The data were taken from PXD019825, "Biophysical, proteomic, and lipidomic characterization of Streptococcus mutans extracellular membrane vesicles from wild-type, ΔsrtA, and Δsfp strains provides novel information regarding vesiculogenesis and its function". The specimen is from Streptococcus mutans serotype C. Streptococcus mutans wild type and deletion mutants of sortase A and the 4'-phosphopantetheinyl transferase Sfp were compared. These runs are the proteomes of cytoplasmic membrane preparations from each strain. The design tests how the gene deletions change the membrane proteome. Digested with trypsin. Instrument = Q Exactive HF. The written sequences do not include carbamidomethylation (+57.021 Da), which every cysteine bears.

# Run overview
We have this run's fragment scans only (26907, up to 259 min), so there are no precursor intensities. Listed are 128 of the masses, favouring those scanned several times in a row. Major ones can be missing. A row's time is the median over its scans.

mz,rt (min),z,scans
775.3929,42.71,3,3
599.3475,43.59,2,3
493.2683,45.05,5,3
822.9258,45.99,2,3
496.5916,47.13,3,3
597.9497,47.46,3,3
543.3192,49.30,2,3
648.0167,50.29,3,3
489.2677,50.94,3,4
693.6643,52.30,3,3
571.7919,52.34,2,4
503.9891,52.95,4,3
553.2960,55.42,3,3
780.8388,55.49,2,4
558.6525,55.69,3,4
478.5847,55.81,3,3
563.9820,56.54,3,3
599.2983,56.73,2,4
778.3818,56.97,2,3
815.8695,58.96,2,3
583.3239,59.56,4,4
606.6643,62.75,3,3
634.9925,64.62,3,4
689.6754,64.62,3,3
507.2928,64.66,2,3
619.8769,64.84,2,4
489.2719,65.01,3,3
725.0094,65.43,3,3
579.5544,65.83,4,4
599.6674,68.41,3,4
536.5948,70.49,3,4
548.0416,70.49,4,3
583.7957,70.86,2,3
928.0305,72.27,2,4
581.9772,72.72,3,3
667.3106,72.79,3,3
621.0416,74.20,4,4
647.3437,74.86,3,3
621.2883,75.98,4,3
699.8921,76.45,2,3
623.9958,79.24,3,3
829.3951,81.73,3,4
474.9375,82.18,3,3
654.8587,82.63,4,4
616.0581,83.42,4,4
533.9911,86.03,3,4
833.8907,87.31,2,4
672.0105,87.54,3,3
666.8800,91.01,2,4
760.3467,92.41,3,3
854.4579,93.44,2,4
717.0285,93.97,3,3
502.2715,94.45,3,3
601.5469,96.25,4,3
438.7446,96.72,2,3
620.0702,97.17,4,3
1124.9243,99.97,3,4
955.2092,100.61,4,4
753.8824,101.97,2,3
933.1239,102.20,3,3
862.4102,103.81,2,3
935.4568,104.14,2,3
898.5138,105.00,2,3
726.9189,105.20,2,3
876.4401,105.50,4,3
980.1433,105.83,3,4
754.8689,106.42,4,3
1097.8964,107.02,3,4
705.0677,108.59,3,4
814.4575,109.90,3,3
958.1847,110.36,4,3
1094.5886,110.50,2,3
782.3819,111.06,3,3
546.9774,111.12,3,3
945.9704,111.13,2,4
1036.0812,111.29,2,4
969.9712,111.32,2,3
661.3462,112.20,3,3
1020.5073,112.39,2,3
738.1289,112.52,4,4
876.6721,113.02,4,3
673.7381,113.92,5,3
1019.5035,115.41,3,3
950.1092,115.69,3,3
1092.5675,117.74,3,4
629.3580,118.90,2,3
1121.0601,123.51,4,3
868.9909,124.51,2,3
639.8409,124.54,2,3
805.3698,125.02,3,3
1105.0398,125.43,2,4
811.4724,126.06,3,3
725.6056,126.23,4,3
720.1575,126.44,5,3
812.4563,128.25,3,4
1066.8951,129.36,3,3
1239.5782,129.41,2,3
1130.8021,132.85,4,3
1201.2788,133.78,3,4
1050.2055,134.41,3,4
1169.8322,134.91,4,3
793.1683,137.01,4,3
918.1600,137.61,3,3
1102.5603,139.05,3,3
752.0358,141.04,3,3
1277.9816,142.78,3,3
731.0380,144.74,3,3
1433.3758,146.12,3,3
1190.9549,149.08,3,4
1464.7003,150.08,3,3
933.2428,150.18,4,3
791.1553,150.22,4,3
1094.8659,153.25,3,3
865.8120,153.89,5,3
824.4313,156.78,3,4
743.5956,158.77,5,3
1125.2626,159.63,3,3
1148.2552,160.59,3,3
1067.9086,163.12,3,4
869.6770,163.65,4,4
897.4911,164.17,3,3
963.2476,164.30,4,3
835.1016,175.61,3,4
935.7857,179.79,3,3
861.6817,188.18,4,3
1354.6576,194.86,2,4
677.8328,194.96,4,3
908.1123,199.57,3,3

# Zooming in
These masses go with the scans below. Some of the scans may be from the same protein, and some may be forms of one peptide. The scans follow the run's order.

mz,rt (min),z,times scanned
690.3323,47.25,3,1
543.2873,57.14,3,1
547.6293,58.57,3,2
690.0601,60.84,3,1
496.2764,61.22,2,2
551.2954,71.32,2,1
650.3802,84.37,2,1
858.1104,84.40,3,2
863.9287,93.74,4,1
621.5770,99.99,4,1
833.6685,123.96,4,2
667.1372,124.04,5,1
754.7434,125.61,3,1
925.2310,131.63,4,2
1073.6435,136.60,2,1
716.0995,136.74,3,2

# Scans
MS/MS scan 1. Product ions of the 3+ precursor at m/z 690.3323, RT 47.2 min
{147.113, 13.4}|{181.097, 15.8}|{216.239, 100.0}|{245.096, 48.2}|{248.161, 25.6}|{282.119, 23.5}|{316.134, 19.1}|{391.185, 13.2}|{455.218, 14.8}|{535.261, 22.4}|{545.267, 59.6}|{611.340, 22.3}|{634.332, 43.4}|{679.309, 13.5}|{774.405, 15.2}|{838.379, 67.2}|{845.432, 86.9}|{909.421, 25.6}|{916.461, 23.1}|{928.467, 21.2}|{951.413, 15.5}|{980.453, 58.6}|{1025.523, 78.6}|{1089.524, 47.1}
Candidates, best first:
  SGHPGVVM[Oxidation]GAAPM[Oxidation]AYSLYTK (confidence 0.99)
Marked peaks:
147.113  y1
245.096  PM[Oxidation] internal
248.161  y2
282.119  b3
316.134  APM[Oxidation] internal
391.185  b8^2+
455.218  b10^2+
535.261  b6
545.267  y9^2+
611.340  y5
634.332  b7
679.309  PM[Oxidation]AYSL internal
774.405  y6
838.379  b9
845.432  y7
909.421  b10
916.461  b11-CH4SO
980.453  b11
1025.523  y9-CH4SO
1089.524  y9

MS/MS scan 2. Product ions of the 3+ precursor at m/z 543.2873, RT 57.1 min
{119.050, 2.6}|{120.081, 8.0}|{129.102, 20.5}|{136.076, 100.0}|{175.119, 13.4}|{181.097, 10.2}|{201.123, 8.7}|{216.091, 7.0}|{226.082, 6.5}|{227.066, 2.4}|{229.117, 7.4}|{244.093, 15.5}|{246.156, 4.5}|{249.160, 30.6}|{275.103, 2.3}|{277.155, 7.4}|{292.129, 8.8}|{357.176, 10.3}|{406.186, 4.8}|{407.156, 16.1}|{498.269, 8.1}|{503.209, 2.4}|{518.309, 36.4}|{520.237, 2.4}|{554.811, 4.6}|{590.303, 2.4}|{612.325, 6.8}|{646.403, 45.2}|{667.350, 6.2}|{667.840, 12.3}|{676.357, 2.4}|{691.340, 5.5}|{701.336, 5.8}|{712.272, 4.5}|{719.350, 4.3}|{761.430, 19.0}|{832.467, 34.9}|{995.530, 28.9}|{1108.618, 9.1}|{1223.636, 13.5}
Candidates, best first:
  IYQDLYADKPFVR (confidence 0.99)
Marked peaks:
120.081  immonium F
136.076  immonium Y
175.119  y1
201.123  DL-CO internal
229.117  DL internal
244.093  QD internal
249.160  a2
277.155  b2
292.129  YQ internal
357.176  QDL internal
407.156  YQD internal
498.269  y8^2+
503.209  b4-NH3
518.309  y4
520.237  b4
554.811  y9^2+
612.325  y10^2+
646.403  y5
667.350  y11-H2O^2+
667.840  y11-NH3^2+
676.357  y11^2+
761.430  y6
832.467  y7
995.530  y8
1108.618  y9
1223.636  y10

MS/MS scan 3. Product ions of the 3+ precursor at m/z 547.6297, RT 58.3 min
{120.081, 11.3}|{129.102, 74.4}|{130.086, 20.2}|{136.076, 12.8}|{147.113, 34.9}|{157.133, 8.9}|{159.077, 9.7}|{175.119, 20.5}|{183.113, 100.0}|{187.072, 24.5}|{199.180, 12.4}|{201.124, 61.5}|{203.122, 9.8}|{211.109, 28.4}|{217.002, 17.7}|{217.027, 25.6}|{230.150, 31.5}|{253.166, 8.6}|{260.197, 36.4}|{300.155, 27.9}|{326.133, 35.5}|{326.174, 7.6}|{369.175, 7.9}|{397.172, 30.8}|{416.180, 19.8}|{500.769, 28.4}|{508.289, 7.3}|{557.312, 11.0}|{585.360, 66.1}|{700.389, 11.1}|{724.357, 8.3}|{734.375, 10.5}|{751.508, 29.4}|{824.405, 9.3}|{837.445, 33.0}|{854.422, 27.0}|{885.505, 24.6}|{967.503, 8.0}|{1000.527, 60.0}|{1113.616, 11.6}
Candidates, best first:
  EVDAIIDGKDPVEIK (confidence 0.99)
Marked peaks:
129.102  y1-H2O
130.086  y1-NH3
147.113  y1
159.077  DA-CO internal
187.072  DA internal
201.124  a2
211.109  b2-H2O
260.197  y2
300.155  DAI internal
326.133  b3-H2O
326.174  PVE internal
397.172  b4-H2O
416.180  DGKD internal
500.769  y9^2+
557.312  y10^2+
585.360  y5
700.389  y6
885.505  y8
1000.527  y9
1113.616  y10

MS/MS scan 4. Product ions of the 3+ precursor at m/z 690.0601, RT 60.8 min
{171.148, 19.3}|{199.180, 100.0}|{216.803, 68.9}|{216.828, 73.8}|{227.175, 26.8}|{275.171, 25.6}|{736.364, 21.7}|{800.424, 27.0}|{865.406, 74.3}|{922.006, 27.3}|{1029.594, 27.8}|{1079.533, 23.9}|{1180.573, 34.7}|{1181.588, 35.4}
Candidates, best first:
  IIIEGGNTQLKGEVVIEGAK (confidence 0.60)
  anything else (confidence 0.40)
Marked peaks:
199.180  a2
227.175  b2
275.171  y3
800.424  y16^2+
1029.594  y10

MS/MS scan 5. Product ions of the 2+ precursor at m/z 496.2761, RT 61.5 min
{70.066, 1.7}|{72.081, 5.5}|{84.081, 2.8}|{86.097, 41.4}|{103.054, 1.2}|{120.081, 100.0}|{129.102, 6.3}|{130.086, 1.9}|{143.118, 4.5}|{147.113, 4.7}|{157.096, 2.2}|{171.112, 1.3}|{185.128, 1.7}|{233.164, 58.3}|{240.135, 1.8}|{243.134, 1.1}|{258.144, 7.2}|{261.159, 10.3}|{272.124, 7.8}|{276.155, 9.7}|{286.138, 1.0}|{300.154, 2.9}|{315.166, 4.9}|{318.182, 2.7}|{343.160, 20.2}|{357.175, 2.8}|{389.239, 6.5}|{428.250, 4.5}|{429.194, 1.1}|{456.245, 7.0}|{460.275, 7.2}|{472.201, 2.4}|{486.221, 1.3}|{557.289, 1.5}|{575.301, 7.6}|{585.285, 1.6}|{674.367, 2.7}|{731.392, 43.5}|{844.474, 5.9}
Candidates, best first:
  FLGVDAIEK (confidence 0.99)
Marked peaks:
72.081  immonium V
84.081  immonium K-NH3
86.097  immonium L/I
120.081  immonium F
129.102  y1-H2O
130.086  y1-NH3
143.118  LG-CO internal
147.113  y1
157.096  GV internal
171.112  LG internal
185.128  AI internal
233.164  a2
243.134  IE internal
258.144  y2-H2O
261.159  b2
272.124  GVD internal
276.155  y2
286.138  VDA internal
300.154  DAI internal
318.182  b3
343.160  GVDA internal
389.239  y3
429.194  DAIE internal
460.275  y4
557.289  y5-H2O
575.301  y5
674.367  y6
731.392  y7
844.474  y8

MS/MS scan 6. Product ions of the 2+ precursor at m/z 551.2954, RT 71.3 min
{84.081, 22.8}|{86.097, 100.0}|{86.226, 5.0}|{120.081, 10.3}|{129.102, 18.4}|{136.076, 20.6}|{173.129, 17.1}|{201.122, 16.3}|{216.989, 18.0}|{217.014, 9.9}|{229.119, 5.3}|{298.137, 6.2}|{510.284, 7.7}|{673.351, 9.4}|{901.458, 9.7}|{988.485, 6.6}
Candidates, best first:
  LSDIYSYLK (confidence 0.99)
Marked peaks:
84.081  immonium K-NH3
86.097  immonium L/I
129.102  y1-H2O
136.076  immonium Y
173.129  a2
201.122  b2
298.137  b3-H2O
510.284  y4
673.351  y5
901.458  y7
988.485  y8

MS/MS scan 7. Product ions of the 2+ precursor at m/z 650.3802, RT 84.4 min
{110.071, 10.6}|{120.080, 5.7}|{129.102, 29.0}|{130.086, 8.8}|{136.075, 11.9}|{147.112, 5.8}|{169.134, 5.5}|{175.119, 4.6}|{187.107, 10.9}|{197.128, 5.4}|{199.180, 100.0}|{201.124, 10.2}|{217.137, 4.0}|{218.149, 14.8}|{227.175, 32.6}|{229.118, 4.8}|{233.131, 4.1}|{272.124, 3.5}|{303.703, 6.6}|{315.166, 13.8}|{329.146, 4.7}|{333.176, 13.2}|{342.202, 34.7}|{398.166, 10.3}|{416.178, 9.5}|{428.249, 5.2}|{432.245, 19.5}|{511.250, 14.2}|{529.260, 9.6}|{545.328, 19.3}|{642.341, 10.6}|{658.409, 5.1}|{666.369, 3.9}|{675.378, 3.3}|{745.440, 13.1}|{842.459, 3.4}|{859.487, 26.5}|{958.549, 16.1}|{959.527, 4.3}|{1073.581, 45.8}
Candidates, best first:
  LIDVNSIIVDAK (confidence 0.99)
Marked peaks:
129.102  y1-H2O
130.086  y1-NH3
147.112  y1
199.180  a2
201.124  y2-NH3
218.149  y2
227.175  b2
229.118  ID internal
315.166  y3-H2O
329.146  DVN internal
333.176  y3
342.202  b3
416.178  DVNS internal
428.249  NSII internal
432.245  y4
545.328  y5
642.341  b6
658.409  y6
745.440  y7
842.459  y8-NH3
859.487  y8
958.549  y9
1073.581  y10

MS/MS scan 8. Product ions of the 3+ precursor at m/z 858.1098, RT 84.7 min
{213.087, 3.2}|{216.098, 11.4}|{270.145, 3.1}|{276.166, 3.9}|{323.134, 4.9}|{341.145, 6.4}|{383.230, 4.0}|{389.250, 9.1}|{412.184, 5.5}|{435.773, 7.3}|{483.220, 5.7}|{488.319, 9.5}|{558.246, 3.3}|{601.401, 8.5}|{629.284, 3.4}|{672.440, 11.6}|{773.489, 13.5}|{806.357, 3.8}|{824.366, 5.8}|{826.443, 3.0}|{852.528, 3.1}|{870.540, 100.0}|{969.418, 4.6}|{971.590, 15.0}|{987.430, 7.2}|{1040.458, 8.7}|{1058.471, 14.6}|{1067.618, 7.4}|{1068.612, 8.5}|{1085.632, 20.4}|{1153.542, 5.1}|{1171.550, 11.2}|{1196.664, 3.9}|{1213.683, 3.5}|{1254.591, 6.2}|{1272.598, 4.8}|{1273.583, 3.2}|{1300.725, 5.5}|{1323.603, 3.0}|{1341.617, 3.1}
Candidates, best first:
  ETQAAWHYALTSQNTPTALVLTR (confidence 0.99)
Marked peaks:
213.087  b2-H2O
216.098  SQ internal
270.145  PTA internal
276.166  y2
341.145  b3-H2O
383.230  PTAL internal
389.250  y3
412.184  b4-H2O
435.773  y8^2+
483.220  b5-H2O
488.319  y4
558.246  AWHY internal
601.401  y5
672.440  y6
773.489  y7
806.357  b7-H2O
824.366  b7
852.528  y8-H2O
870.540  y8
969.418  b8-H2O
971.590  y9
987.430  b8
1040.458  b9-H2O
1058.471  b9
1067.618  y10-H2O
1068.612  y10-NH3
1085.632  y10
1153.542  b10-H2O
1171.550  b10
1196.664  y11-NH3
1213.683  y11
1254.591  b11-H2O
1272.598  b11
1300.725  y12
1341.617  b12-H2O

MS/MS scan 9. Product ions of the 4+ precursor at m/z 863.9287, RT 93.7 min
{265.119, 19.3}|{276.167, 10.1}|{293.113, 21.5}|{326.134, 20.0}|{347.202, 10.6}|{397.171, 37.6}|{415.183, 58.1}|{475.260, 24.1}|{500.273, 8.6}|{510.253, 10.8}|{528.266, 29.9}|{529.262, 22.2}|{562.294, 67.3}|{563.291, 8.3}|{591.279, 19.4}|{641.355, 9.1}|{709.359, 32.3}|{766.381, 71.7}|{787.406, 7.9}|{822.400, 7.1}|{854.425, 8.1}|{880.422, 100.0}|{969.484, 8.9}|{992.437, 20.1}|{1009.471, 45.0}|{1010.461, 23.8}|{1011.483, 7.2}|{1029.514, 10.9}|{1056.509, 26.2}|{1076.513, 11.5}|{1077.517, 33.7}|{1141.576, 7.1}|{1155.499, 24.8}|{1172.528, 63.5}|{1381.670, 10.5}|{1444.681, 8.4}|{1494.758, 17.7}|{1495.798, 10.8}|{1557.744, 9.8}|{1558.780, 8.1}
Candidates, best first:
  EVDAIIDGKDPVEIKEADFPVYENGFSQATR (confidence 0.99)
Marked peaks:
265.119  YE-CO internal
276.167  y2
293.113  YE internal
326.134  b3-H2O
347.202  y3
397.171  b4-H2O
415.183  b4
475.260  y4
500.273  a5
510.253  b5-H2O
528.266  b5
562.294  y5
641.355  b6
709.359  y6
766.381  y7
880.422  y8
969.484  b18^2+
992.437  y9-NH3
1009.471  y9
1056.509  b10
1155.499  y10-NH3
1172.528  y10
1381.670  b13
1494.758  b14

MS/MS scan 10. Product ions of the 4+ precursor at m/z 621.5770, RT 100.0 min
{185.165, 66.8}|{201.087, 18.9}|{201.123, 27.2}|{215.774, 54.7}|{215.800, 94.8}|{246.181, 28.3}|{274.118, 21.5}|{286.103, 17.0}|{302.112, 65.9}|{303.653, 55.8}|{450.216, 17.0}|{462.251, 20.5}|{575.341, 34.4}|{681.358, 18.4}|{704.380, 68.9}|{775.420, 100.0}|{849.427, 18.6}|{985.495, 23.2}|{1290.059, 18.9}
Candidates, best first:
  KAAAEQASLDKFTYALAELTDVK (confidence 0.90)
Marked peaks:
246.181  y2
462.251  y4
575.341  y5
681.358  b13^2+
704.380  y6
775.420  y7
985.495  b10

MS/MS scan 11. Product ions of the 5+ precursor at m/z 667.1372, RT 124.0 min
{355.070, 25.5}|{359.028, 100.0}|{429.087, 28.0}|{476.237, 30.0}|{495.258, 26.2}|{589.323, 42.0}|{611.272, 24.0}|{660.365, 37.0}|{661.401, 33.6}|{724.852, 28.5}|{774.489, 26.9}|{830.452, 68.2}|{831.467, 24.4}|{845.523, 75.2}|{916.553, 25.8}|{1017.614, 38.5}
Candidates, best first:
  ARYDAYGWHTILVEDGNNIEAIGLAIEEAK (confidence 0.60)
  anything else (confidence 0.40)
Marked peaks:
476.237  y4
589.323  y5
611.272  b10^2+
660.365  y6
830.452  y8

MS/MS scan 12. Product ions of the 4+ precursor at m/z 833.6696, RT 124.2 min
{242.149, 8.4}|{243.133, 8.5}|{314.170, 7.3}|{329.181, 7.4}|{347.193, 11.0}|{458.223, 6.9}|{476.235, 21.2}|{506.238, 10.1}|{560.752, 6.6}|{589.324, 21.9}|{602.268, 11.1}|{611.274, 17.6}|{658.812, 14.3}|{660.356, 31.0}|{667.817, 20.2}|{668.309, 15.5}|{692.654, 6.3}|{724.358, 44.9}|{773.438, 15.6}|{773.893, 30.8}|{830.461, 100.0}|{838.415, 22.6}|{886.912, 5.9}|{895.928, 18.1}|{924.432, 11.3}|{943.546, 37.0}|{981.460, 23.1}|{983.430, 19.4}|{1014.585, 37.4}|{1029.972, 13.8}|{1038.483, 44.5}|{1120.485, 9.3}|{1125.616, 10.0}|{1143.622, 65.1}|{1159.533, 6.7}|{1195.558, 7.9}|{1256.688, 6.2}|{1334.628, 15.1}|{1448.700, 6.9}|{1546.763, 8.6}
Candidates, best first:
  ARYDAYGWHTILVEDGNNIEAIGLAIEEAK (confidence 0.99)
Marked peaks:
242.149  AIG internal
243.133  IE internal
314.170  IEA internal
329.181  y3-H2O
347.193  y3
458.223  y4-H2O
476.235  y4
506.238  b4
560.752  b9^2+
589.324  y5
602.268  b10-H2O^2+
611.274  b10^2+
658.812  b11-H2O^2+
660.356  y6
667.817  b11^2+
692.654  b18^3+
724.358  b12^2+
773.438  y7
773.893  b13^2+
830.461  y8
838.415  b14^2+
886.912  b15-H2O^2+
895.928  b15^2+
924.432  b16^2+
943.546  y9
981.460  b17^2+
983.430  b8
1014.585  y10
1029.972  b18-NH3^2+
1038.483  b18^2+
1120.485  b9
1125.616  y11-H2O
1143.622  y11
1159.533  b20^2+
1334.628  b11
1546.763  b13

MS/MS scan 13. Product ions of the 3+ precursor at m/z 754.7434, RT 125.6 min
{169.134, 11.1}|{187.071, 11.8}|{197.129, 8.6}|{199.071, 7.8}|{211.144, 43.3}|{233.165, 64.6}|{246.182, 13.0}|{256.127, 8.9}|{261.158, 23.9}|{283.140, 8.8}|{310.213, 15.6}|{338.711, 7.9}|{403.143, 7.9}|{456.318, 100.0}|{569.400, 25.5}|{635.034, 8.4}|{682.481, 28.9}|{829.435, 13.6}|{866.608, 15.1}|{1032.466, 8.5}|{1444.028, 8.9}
Candidates, best first:
  FIANPGCYATATELALLPLVK (confidence 0.90)
Marked peaks:
211.144  LP internal
233.165  a2
246.182  y2
261.158  b2
283.140  ANP internal
310.213  PLV internal
456.318  y4
569.400  y5
682.481  y6
866.608  y8

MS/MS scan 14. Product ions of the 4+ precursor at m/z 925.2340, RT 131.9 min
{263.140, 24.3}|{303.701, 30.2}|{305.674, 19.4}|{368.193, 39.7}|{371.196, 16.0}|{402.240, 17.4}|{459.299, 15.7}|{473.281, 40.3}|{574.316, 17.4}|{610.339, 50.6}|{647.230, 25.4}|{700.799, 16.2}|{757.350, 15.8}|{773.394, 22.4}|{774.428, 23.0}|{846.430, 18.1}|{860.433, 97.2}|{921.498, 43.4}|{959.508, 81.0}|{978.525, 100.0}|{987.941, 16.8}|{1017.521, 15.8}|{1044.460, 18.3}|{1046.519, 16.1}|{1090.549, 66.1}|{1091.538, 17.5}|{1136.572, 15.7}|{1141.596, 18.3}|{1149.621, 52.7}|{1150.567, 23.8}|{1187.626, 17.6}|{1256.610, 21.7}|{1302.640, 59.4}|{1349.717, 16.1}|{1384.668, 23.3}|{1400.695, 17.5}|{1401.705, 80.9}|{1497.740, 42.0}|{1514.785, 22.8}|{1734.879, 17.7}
Candidates, best first:
  YVGLDGAVIGIDKFGASAPAAQVIENYGFTVDNVVK (confidence 0.90)
Marked peaks:
263.140  b2
368.193  PAAQ internal
459.299  y4
574.316  y5
774.428  y7
921.498  y8
978.525  y9
1141.596  y10
1384.668  y12
1497.740  y13
1734.879  b18

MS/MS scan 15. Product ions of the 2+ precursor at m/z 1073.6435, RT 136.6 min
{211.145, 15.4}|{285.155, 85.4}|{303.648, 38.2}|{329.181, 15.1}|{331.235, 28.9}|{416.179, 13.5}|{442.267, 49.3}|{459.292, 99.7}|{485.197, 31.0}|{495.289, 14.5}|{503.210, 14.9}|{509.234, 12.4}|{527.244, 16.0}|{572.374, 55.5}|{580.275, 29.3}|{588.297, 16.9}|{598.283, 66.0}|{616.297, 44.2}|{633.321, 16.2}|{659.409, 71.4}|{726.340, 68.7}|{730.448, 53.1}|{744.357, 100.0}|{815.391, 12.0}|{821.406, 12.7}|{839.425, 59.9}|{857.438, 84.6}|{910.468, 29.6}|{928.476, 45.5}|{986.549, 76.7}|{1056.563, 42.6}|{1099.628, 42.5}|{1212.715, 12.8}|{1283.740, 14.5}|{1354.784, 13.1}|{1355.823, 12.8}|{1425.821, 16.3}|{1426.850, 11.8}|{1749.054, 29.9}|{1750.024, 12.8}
Candidates, best first:
  NAVLPLLAAAILPTEGQTLLK (confidence 0.99)
Marked peaks:
285.155  b3
495.289  b5
659.409  y6
986.549  y9
1099.628  y10
1212.715  y11
1283.740  y12
1354.784  y13
1425.821  y14
1749.054  y17

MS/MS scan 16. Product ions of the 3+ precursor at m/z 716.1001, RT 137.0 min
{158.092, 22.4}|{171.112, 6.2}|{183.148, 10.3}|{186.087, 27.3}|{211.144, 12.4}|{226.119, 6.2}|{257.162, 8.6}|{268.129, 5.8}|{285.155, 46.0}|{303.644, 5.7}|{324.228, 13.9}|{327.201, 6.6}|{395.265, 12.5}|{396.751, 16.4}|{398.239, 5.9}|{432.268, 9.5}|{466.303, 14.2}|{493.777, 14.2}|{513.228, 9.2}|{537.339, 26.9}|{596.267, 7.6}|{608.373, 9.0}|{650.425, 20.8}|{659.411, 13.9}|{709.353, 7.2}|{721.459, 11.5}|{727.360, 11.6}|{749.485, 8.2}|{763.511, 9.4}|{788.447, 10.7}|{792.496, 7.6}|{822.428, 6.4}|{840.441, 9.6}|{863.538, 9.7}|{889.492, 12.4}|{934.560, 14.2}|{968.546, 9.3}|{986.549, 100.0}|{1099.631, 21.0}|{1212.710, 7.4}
The same neutral mass as scan 15, in a different charge state and at about the same time. Shared peaks include scan 15's b3, y6, y9, y10 and y11.
Candidates, best first:
  NAVLPLLAAAILPTEGQTLLK (confidence 0.99)
Marked peaks:
158.092  a2
171.112  AV internal
183.148  LP-CO internal
186.087  b2
211.144  LP internal
257.162  a3
268.129  b3-NH3
285.155  b3
324.228  LPL internal
327.201  LAAA internal
395.265  PLLA internal
398.239  b4
466.303  PLLAA internal
493.777  y9^2+
513.228  PTEGQ internal
537.339  PLLAAA internal
608.373  b6
659.411  y6
721.459  b7
788.447  y7
792.496  b8
863.538  b9
889.492  y8
934.560  b10
968.546  y9-H2O
986.549  y9
1099.631  y10
1212.710  y11

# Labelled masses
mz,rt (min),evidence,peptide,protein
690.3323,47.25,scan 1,SGHPGVVM[Oxidation]GAAPM[Oxidation]AYSLYTK,tkt
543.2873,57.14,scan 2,IYQDLYADKPFVR,argC
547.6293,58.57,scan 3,EVDAIIDGKDPVEIK,tkt
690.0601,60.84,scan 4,IIIEGGNTQLKGEVVIEGAK (uncertain),"murA1, if the peptide is right"
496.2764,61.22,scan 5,FLGVDAIEK,tkt
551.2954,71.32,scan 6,LSDIYSYLK,argC
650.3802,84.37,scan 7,LIDVNSIIVDAK,argC
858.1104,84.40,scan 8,ETQAAWHYALTSQNTPTALVLTR,tkt
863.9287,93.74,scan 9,EVDAIIDGKDPVEIKEADFPVYENGFSQATR,tkt
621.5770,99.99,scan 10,KAAAEQASLDKFTYALAELTDVK,argC
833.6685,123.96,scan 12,ARYDAYGWHTILVEDGNNIEAIGLAIEEAK,tkt
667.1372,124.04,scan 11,ARYDAYGWHTILVEDGNNIEAIGLAIEEAK (uncertain),"tkt, if the peptide is right"
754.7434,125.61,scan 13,FIANPGCYATATELALLPLVK,argC
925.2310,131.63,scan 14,YVGLDGAVIGIDKFGASAPAAQVIENYGFTVDNVVK,tkt
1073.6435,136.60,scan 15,NAVLPLLAAAILPTEGQTLLK,murA1
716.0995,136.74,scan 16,NAVLPLLAAAILPTEGQTLLK,murA1

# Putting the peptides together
- Scans 1, 3, 5, 8, 9, 12 and 14: 7 peptides of Transketolase (tkt, Q8DW01). These scans cover residues 11-19, 22-41, 202-231, 324-354, 495-517 and 617-652 of its 658 residues. Scan 11 may belong here too.
- Scans 2, 6, 7, 10 and 13: 5 peptides of N-acetyl-gamma-glutamyl-phosphate reductase (argC, P59311). These scans cover residues 41-49, 114-136, 140-160, 163-174 and 258-270 of its 340 residues.